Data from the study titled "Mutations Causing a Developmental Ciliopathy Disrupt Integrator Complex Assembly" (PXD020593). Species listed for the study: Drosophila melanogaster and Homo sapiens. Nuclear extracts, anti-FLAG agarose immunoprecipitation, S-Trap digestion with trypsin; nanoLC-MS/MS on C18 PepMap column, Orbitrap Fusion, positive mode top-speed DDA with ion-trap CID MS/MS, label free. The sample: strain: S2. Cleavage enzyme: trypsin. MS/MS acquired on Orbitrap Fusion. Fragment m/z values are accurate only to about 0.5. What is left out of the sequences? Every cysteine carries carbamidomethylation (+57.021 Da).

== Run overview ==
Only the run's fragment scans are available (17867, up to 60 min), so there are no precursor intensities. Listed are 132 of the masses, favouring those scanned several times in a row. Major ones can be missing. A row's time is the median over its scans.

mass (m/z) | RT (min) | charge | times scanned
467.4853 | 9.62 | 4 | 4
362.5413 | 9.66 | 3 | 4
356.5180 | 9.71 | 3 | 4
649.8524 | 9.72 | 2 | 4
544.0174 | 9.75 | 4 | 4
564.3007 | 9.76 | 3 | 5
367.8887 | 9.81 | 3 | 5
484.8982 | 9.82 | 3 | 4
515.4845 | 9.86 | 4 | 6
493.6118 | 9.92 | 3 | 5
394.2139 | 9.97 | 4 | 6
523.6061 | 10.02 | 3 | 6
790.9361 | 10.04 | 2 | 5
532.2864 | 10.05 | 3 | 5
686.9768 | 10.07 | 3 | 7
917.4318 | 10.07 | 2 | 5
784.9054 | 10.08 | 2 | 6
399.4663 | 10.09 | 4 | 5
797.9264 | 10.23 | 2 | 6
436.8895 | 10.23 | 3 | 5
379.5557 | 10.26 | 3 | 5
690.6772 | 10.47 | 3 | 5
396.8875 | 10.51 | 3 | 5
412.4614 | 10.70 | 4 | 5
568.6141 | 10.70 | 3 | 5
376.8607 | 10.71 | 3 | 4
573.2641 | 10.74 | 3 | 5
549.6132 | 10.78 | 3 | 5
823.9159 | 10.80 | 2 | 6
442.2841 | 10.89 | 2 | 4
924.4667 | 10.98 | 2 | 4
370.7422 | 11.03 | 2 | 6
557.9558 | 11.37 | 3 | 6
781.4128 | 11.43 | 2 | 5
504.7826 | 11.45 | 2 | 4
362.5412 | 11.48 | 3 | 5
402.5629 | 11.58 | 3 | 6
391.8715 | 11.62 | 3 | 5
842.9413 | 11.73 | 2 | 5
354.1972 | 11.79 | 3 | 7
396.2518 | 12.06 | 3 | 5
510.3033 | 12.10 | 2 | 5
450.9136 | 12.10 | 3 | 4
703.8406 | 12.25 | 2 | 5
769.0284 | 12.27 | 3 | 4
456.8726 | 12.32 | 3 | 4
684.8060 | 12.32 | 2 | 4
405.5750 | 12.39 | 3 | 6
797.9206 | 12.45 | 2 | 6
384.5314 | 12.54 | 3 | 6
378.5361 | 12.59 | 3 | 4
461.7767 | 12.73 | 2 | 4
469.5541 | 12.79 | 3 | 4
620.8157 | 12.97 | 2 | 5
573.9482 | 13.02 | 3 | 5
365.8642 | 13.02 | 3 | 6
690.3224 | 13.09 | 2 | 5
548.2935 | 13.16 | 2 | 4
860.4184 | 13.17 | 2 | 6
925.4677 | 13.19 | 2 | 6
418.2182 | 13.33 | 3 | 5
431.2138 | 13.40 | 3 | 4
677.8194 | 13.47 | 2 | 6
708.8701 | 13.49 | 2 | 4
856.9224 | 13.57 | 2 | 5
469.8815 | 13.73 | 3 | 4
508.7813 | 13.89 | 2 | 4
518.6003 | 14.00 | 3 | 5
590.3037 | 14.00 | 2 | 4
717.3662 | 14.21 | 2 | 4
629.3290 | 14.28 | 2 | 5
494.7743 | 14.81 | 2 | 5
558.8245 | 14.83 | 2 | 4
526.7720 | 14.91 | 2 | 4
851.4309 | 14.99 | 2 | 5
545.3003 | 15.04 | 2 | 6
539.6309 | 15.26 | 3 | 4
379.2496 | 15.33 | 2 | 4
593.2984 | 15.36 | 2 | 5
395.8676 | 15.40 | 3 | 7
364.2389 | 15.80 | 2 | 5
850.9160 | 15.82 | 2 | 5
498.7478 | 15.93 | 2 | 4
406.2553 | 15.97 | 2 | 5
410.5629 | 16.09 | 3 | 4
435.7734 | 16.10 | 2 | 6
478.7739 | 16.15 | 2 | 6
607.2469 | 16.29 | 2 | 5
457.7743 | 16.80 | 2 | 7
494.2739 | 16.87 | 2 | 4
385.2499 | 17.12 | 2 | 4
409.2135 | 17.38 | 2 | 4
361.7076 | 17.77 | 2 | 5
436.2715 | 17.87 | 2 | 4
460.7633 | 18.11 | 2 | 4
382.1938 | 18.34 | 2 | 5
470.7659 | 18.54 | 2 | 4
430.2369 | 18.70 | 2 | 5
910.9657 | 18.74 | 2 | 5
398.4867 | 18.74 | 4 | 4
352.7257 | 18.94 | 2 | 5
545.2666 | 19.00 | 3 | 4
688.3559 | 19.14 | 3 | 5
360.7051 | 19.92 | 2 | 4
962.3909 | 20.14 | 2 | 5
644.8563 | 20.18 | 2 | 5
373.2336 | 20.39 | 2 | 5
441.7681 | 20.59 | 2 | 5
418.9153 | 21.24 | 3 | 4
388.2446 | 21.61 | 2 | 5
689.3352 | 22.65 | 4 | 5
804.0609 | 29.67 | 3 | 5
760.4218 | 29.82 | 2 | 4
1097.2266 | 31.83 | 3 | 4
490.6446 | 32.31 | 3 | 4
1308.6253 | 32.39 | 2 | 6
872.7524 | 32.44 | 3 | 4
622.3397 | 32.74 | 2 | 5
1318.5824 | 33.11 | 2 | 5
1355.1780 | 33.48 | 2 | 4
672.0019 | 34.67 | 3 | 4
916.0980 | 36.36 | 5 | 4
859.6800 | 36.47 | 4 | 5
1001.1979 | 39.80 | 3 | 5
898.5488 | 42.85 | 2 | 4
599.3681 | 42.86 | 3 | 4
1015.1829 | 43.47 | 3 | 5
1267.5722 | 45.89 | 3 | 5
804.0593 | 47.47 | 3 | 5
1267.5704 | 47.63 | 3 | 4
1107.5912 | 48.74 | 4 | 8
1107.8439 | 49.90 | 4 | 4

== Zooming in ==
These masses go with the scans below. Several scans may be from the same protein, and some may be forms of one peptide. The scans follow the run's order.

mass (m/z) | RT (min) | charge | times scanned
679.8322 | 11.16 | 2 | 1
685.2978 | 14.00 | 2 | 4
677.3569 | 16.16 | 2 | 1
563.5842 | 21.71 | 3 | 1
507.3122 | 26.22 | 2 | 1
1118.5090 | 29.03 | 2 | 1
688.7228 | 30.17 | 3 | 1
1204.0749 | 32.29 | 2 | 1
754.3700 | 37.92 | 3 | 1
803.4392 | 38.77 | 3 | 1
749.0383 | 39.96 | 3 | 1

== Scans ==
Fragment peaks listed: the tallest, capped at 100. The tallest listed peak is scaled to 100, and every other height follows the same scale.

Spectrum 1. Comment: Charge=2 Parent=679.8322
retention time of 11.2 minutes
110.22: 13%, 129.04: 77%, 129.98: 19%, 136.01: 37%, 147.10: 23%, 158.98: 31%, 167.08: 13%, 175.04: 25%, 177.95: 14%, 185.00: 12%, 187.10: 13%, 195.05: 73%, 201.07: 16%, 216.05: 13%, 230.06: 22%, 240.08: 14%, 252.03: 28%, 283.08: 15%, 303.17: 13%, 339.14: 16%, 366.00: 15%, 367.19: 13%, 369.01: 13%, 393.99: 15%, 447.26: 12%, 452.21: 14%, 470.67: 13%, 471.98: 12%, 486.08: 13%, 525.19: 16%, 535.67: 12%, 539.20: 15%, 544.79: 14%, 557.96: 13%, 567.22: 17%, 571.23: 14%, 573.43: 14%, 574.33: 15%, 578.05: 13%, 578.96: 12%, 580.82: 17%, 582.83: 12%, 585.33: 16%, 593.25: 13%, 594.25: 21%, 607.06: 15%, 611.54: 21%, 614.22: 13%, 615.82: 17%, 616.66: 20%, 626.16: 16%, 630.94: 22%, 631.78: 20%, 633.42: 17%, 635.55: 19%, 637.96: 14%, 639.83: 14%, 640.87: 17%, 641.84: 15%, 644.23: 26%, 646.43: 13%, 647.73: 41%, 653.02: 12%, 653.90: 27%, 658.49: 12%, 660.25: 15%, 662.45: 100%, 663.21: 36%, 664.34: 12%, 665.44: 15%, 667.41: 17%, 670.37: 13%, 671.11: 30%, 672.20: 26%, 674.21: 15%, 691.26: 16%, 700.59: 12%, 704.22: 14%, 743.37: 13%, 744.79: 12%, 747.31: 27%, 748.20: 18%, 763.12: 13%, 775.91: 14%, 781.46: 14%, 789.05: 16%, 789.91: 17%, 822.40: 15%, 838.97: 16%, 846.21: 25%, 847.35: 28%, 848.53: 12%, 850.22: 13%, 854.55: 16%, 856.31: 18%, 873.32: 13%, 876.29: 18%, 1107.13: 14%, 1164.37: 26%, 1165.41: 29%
Peak labels:
y1 175.04
y4 447.26
y7 747.31
y11^2 582.83
b2 195.05
b3 252.03
b4 366.00
b6-18 594.25
a2 167.08
Best candidate: GHGNFVNSVQGSR (firm, 99%)
Source protein: U5 small nuclear ribonucleoprotein 40 kDa protein (Dmel\CG3436, Q9VPL0)

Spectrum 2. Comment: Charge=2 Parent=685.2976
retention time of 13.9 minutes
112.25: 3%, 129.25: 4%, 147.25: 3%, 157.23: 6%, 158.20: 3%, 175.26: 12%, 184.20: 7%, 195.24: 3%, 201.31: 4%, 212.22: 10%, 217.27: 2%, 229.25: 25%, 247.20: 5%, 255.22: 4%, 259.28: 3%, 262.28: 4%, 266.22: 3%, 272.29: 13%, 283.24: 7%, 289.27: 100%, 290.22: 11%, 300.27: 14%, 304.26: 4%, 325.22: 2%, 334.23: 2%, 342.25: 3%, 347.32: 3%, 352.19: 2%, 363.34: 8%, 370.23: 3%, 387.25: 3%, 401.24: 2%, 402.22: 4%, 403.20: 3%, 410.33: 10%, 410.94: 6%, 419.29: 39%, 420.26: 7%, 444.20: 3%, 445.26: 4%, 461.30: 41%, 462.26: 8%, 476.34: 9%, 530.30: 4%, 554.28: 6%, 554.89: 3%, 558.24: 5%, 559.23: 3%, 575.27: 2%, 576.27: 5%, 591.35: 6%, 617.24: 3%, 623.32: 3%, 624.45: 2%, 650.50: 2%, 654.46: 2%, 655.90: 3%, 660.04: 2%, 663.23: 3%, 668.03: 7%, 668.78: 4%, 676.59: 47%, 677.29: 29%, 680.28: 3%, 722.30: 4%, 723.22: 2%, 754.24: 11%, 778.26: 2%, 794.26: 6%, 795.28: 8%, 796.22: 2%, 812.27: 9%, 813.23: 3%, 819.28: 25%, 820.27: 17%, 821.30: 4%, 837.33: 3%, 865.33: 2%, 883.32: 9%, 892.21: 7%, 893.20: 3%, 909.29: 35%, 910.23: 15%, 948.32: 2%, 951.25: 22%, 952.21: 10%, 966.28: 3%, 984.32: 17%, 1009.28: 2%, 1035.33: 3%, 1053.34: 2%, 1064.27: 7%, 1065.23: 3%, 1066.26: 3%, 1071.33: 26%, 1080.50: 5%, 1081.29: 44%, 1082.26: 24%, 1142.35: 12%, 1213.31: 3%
Peak labels: -
Best candidate: no peptide assigned

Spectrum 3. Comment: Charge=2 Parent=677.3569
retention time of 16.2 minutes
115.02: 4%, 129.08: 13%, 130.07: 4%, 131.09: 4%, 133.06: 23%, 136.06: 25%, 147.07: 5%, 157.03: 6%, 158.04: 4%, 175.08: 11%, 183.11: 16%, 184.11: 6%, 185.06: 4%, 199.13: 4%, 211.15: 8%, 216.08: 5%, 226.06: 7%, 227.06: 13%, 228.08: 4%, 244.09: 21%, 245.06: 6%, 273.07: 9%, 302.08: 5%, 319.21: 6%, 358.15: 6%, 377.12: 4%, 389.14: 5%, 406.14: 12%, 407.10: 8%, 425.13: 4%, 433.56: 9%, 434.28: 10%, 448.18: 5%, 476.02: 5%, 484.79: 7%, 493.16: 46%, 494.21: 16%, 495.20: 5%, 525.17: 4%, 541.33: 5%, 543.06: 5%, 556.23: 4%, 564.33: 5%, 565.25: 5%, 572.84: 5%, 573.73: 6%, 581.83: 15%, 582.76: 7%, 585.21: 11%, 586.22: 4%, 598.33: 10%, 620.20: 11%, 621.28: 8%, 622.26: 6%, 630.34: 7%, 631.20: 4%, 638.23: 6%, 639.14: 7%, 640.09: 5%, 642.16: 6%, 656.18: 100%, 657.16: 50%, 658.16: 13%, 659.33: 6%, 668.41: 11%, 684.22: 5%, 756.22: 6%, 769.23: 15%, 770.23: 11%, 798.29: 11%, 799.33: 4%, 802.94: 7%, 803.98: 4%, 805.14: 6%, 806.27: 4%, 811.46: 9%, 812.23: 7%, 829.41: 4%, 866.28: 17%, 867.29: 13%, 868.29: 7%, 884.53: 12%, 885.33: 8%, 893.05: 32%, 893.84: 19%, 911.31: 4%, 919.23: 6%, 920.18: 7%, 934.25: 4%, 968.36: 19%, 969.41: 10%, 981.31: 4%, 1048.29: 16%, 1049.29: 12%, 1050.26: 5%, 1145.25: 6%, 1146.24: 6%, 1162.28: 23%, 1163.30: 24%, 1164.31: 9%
Peak labels:
y1 175.08
y3 448.18
y4 585.21
y5 684.22
y6 798.29
y8 968.36
y11^2 598.33
b3 216.08
b4 273.07
b7 556.23
b9 769.23
b6-18 425.13
a2 131.09
a5 358.15
p-18^2 668.41
y4 isotope 586.22
y6 isotope 799.33
y8 isotope 969.41
Best candidate: SAGGIGLNVHCIR (firm, 99%)
Source protein: Ribonucleoside-diphosphate reductase large subunit (RnrL, P48591)

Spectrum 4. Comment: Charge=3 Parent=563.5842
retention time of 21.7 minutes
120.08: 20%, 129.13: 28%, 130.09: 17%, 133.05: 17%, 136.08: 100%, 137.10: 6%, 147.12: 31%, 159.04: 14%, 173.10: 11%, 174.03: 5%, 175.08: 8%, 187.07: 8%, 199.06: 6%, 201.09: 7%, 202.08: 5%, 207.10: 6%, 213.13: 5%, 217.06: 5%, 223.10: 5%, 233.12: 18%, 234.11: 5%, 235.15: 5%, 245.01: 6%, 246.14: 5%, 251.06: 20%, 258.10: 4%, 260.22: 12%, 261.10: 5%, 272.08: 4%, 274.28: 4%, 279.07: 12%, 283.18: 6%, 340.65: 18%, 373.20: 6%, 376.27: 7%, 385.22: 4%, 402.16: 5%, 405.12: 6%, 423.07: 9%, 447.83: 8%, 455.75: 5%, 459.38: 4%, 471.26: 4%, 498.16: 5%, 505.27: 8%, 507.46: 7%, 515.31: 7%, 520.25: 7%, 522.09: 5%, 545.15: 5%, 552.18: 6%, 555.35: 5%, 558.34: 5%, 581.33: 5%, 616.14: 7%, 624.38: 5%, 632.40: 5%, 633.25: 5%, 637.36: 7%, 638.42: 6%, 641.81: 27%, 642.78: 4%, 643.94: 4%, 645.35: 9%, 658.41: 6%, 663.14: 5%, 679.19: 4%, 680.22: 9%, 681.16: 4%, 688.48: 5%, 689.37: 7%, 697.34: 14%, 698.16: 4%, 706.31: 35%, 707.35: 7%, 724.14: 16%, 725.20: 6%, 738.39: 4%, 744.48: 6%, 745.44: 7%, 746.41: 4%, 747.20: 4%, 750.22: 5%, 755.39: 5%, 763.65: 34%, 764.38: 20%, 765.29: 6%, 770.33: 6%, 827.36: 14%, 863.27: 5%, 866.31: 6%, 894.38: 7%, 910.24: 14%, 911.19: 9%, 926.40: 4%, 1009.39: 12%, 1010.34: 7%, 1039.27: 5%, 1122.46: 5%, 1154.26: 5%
Peak labels:
y1 147.12
y3 423.07
y4 552.18
y6 724.14
y7 910.24
y7^2 455.75
y8 1009.39
y8^2 505.27
b6 680.22
b6^2 340.65
y3-18 405.12
y6-18 706.31
a1 133.05
imm. F 120.08
imm. W 159.04
b6 isotope 681.16
y6 isotope 725.20
y7 isotope 911.19
y8 isotope 1010.34
Best candidate: CPGLHDVWGDEFEK (firm, 98%)
Source protein: Ribonucleoside-diphosphate reductase large subunit (RnrL, P48591)

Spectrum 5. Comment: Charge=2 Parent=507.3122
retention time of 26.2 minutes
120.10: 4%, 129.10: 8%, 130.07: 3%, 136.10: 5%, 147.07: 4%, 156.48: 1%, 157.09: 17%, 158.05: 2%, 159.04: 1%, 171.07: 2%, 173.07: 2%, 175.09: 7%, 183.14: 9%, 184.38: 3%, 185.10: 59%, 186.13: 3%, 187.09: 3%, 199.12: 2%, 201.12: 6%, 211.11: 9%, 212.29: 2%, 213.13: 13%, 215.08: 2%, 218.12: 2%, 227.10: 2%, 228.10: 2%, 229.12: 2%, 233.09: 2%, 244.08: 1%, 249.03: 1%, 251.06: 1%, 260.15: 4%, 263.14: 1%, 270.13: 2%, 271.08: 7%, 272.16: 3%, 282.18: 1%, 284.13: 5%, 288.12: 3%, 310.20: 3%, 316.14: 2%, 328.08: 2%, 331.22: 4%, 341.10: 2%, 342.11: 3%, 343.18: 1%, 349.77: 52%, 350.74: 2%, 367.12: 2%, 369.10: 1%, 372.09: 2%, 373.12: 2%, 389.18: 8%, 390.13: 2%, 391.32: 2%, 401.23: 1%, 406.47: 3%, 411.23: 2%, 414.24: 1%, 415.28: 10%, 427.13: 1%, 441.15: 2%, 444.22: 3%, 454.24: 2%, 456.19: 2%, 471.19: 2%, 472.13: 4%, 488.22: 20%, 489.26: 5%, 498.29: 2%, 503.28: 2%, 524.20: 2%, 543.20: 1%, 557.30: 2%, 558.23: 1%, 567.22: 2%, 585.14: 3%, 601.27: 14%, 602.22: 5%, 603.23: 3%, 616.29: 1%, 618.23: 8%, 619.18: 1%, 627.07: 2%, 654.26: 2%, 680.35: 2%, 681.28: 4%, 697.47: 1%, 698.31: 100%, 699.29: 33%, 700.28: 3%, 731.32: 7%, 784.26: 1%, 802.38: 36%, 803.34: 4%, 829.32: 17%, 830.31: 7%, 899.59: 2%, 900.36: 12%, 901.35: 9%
Peak labels:
y1 175.09
y3 389.18
y4 488.22
y5 601.27
y6 698.31
y6^2 349.77
y7 829.32
y7^2 415.28
y8 900.36
b2 185.10
b3 316.14
y2-17 271.08
y6-17 681.28
a2 or y1-18 157.09
y3 isotope 390.13
y4 isotope 489.26
y5 isotope 602.22
y6 isotope 699.29
y7 isotope 830.31
Best candidate: LAMPLVTLR (firm, 99%)
Source protein: Longitudinals lacking protein, isoforms A/B/D/L (lola, Q7KQZ4)

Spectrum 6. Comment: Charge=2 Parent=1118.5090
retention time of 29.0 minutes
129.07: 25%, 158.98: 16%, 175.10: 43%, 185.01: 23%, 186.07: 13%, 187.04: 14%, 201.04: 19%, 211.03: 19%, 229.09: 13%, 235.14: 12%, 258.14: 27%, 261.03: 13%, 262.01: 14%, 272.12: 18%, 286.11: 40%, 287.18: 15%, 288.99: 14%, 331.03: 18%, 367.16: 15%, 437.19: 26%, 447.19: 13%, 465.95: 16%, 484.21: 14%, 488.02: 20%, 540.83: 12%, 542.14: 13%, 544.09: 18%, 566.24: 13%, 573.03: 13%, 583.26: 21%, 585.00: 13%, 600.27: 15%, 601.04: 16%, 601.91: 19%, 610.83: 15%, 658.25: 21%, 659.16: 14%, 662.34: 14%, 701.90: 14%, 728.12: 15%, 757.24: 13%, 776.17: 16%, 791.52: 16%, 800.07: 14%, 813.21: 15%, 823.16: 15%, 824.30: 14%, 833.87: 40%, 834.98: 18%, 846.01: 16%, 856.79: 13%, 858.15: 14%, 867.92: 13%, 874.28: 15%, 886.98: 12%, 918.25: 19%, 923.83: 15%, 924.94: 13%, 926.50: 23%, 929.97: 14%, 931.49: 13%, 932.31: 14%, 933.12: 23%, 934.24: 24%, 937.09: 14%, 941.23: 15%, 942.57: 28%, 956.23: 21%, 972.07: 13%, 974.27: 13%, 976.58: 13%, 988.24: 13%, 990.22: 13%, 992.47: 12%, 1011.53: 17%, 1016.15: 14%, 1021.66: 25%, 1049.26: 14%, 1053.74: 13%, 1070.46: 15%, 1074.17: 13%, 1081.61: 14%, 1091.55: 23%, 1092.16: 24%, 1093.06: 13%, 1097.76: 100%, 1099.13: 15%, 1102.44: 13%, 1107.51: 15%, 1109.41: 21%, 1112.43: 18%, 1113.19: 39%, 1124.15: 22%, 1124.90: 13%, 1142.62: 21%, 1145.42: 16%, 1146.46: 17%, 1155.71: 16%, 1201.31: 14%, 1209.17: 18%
Peak labels:
y1 175.10
y2 288.99
y6 658.25
y10 1102.44
b2 286.11
b5 600.27
y2-17 272.12
a2 258.14
b5-17 or y5-18 583.26
b7 or y8 858.15
p-18^2 1109.41
Best candidate: WVADQEEEFEDSLGNVVNR (good, 90%)
Source protein: Splicing factor 3A subunit 3 (noi, O46106)

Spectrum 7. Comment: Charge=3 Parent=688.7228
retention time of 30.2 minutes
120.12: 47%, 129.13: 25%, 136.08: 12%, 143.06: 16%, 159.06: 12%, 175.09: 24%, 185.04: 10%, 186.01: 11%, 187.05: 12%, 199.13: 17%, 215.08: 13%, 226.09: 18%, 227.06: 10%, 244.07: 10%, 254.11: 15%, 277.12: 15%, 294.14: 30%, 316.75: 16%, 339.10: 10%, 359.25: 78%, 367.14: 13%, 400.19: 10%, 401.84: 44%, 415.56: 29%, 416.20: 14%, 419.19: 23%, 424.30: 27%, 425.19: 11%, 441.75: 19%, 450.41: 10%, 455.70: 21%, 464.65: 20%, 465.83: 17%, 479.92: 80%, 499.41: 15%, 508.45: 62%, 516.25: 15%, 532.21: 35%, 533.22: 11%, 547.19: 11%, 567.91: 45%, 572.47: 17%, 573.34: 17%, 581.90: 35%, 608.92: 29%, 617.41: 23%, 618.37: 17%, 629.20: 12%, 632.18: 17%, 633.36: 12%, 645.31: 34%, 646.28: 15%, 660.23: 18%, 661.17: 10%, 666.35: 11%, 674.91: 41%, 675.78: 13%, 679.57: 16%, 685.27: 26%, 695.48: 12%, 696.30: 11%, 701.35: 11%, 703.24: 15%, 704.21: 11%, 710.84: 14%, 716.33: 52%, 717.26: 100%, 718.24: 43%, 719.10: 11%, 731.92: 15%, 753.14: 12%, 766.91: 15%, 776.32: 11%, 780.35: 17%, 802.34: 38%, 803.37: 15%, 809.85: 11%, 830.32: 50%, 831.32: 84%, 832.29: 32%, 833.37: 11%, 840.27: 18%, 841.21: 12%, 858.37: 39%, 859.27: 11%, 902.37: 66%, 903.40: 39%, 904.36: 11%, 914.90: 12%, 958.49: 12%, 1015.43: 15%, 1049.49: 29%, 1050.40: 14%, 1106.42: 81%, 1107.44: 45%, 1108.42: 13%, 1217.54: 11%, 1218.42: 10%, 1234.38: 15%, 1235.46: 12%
Peak labels:
y1 175.09
y3 419.19
y4 532.21
y5 645.31
y6 716.33
y7 831.32
y8 902.37
y9 1049.49
y10 1106.42
y13^2 703.24
b2 294.14
b5 547.19
b6 660.23
b7 717.26
b7^2 359.25
b8 830.32
b9 958.49
b9^2 479.92
b10 1015.43
b10^2 508.45
b11^2 581.90
b12^2 617.41
b13^2 674.91
b15^2 766.91
b14-18^2 701.35
imm. F 120.12
y4 isotope 533.22
y5 isotope 646.28
b6 isotope 661.17
b7 isotope 718.24
y7 isotope 832.29
y8 isotope 903.40
y9 isotope 1050.40
y10 isotope 1107.44
Best candidate: HRPVGIGIQGFADALILMR (firm, 99%)
Source protein: Ribonucleoside-diphosphate reductase large subunit (RnrL, P48591)

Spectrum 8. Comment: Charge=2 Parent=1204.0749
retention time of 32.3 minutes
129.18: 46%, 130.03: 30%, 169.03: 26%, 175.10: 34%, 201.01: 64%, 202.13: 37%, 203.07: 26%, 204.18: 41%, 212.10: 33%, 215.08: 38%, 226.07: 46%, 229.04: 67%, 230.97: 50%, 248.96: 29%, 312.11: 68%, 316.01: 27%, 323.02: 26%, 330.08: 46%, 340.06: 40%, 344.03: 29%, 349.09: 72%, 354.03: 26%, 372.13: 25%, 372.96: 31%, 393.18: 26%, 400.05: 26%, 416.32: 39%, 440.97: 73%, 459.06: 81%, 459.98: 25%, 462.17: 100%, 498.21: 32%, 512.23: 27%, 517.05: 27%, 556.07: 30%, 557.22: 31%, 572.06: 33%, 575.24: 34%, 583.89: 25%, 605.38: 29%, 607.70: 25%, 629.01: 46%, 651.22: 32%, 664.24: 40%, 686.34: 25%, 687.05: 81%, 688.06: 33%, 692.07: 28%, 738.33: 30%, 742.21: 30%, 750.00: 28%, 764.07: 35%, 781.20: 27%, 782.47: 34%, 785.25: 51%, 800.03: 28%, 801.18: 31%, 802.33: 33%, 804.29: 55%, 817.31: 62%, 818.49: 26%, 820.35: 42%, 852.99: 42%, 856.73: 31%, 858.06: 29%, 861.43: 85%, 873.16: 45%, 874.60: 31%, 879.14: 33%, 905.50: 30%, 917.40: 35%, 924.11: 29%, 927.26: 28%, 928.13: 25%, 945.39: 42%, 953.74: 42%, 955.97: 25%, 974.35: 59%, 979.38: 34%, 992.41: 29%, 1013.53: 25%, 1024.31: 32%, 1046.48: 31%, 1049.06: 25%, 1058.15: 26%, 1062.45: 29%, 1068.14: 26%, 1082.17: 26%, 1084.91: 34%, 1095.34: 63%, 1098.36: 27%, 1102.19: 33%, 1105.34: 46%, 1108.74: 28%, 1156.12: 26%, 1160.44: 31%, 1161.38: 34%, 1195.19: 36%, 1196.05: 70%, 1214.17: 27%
Peak labels:
y1 175.10
y3 349.09
y4 462.17
y5 575.24
y7 817.31
y8 945.39
y13^2 804.29
b2 229.04
b3 330.08
b4 459.06
b5 572.06
y6-17 686.34
a2 201.01
p-18^2 1195.19
b4 isotope 459.98
y7 isotope 818.49
Best candidate: DLTELDLWDDDMKNQIISSR (firm, 99%)
Source protein: Ribonucleoside-diphosphate reductase large subunit (RnrL, P48591)

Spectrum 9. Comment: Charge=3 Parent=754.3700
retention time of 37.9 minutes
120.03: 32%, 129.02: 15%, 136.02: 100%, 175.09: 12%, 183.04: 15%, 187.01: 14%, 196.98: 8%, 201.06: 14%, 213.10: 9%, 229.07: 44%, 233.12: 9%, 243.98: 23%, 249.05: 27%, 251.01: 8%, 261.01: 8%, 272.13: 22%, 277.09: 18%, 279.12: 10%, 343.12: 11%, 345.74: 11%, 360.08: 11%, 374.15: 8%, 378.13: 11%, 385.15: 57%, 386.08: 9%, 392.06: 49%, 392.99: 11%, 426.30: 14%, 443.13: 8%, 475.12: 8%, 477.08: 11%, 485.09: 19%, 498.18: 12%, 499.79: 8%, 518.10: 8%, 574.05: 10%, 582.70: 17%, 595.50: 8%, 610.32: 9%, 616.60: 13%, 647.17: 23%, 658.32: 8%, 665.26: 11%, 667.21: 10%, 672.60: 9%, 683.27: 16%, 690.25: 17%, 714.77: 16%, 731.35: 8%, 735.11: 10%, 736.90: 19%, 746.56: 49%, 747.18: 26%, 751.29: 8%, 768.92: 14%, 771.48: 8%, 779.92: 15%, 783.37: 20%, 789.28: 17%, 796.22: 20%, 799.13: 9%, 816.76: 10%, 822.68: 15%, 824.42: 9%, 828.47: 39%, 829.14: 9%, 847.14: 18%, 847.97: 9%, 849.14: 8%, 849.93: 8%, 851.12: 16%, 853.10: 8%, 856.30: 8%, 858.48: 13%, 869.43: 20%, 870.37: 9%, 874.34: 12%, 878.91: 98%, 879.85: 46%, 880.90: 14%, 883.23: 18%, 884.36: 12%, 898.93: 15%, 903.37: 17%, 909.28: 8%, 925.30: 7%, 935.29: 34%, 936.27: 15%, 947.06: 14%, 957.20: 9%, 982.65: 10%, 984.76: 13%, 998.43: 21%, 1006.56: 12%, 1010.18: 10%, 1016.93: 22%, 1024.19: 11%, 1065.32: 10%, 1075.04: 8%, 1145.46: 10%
Peak labels:
y1 175.09
y2 272.13
y3 385.15
y4^2 251.01
y5 647.17
y8 998.43
y8^2 499.79
y9 1145.46
y13^2 828.47
y14^2 878.91
y15^2 935.29
y16^2 1016.93
b2 229.07
b3 392.06
b6-18 751.29
a2 201.06
y11^2 or b11^2 690.25
y12^2 or y6 746.56
imm. F 120.03
imm. Y 136.02
y3 isotope 386.08
b3 isotope 392.99
Best candidate: LDYITYLM[Oxidation]SFDHVFDIPR (firm, 99%)
Source protein: Splicing factor 3A subunit 3 (noi, O46106)

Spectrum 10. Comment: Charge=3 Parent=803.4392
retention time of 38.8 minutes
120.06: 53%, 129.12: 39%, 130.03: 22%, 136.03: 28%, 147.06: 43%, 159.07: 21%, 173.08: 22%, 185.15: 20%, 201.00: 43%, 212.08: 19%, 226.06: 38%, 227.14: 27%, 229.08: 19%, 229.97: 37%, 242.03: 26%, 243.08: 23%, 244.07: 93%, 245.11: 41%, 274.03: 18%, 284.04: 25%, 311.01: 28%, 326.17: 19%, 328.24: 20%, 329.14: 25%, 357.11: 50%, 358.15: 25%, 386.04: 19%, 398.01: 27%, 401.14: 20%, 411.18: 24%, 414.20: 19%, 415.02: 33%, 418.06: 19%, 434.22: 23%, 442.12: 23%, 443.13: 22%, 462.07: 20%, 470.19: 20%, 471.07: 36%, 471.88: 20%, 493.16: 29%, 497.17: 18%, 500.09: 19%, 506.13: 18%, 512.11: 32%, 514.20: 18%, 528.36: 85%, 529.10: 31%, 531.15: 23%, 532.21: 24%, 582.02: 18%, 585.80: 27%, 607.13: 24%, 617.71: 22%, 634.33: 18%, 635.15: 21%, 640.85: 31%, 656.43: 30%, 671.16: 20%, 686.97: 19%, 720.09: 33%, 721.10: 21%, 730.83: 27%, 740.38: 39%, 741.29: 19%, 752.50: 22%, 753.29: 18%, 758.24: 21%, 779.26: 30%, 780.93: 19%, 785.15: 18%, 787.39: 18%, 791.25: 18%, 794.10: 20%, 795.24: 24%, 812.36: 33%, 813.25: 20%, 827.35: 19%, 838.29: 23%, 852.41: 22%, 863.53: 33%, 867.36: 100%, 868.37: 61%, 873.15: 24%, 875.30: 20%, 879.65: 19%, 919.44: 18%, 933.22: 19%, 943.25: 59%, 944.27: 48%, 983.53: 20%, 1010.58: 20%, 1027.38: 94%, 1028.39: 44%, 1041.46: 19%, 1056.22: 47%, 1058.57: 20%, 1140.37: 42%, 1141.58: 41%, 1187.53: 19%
Peak labels:
y1 147.06
y2 244.07
y4 470.19
y6 656.43
y8 867.36
y9 1027.38
b2 242.03
b5 529.10
b8 812.36
b9 943.25
b10 1056.22
y2-18 226.06
b8-17 795.24
y3 or b3 357.11
y10 or y21^2 1140.37
b8 isotope 813.25
y8 isotope 868.37
y9 isotope 1028.39
Best candidate: QIDATPADMLLVICPNVSILPK (firm, 99%)
Source protein: LD40944p (anon-WO0140519.201, Q7K4G8)

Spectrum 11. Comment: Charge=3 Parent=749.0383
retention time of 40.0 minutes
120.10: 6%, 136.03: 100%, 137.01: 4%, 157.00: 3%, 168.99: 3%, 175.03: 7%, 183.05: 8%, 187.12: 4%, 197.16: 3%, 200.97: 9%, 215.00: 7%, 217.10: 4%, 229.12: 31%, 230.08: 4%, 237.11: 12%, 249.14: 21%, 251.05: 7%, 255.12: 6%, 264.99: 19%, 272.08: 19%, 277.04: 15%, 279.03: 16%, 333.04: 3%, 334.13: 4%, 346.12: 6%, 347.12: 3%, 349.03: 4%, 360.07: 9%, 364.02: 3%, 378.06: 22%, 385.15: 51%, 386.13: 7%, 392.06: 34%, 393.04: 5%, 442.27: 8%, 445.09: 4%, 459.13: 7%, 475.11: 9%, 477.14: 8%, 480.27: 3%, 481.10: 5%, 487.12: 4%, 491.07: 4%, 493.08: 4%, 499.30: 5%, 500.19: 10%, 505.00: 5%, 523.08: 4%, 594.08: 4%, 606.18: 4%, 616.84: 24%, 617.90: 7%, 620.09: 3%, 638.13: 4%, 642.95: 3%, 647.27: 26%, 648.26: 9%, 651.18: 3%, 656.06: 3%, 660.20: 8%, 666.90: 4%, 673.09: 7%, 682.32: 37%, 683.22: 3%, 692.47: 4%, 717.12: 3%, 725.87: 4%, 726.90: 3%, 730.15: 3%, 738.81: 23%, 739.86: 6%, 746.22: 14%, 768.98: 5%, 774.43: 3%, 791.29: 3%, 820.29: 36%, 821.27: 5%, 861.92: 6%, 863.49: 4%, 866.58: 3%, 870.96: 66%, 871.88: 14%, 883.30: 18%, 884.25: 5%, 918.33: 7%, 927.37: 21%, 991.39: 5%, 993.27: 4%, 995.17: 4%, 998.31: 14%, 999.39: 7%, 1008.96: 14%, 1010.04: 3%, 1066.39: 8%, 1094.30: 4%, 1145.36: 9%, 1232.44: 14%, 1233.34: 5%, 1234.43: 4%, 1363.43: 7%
Against scan 9, the neutral mass is about 16.00 Da lighter. The peaks in common include scan 9's b2, b3, y1, y2, y3, y5, y8 and y9. Shifted by that mass, divided by the ion's charge: that scan's y13^2 to 820.29, y14^2 to 870.96, y15^2 to 927.37, y16^2 to 1008.96.
Peak labels:
y1 175.03
y2 272.08
y3 385.15
y4 500.19
y5 647.27
y6 746.22
y7 883.30
y7^2 442.27
y8 998.31
y9 1145.36
y10 1232.44
y10^2 616.84
y11^2 682.32
y12^2 738.81
y13^2 820.29
y14^2 870.96
y15^2 927.37
y16^2 1008.96
y17^2 1066.39
b2 229.12
b3 392.06
b5 606.18
y1-18 157.00
a2 200.97
a4 477.14
imm. F 120.10
imm. Y 136.03
y3 isotope 386.13
b3 isotope 393.04
y5 isotope 648.26
y7 isotope 884.25
y8 isotope 999.39
y10 isotope 1233.34
Best candidate: LDYITYLMSFDHVFDIPR (firm, 99%)
Source protein: Splicing factor 3A subunit 3 (noi, O46106)

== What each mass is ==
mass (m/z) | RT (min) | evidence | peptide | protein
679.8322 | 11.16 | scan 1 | GHGNFVNSVQGSR | U5 small nuclear ribonucleoprotein 40 kDa protein (Q9VPL0)
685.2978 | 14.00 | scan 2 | unknown | -
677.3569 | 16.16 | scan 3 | SAGGIGLNVHCIR | RnrL
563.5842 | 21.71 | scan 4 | CPGLHDVWGDEFEK | RnrL
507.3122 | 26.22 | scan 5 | LAMPLVTLR | lola
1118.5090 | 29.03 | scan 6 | WVADQEEEFEDSLGNVVNR | noi
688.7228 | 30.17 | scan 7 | HRPVGIGIQGFADALILMR | RnrL
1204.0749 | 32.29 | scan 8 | DLTELDLWDDDMKNQIISSR | RnrL
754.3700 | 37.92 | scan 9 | LDYITYLM[Oxidation]SFDHVFDIPR | noi
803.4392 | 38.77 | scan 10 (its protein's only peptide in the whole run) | QIDATPADMLLVICPNVSILPK | LD40944p (Q7K4G8) (rests on one peptide)
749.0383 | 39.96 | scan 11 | LDYITYLMSFDHVFDIPR | noi

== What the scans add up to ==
- Scans 3, 4, 7 and 8: 4 peptides of Ribonucleoside-diphosphate reductase large subunit (RnrL, P48591). These scans cover residues 255-267, 367-380, 509-527 and 655-674 of its 812 residues.
- Scans 6, 9 and 11: 2 peptides of Splicing factor 3A subunit 3 (noi, O46106). These scans cover residues 157-174 and 473-491 of its 503 residues.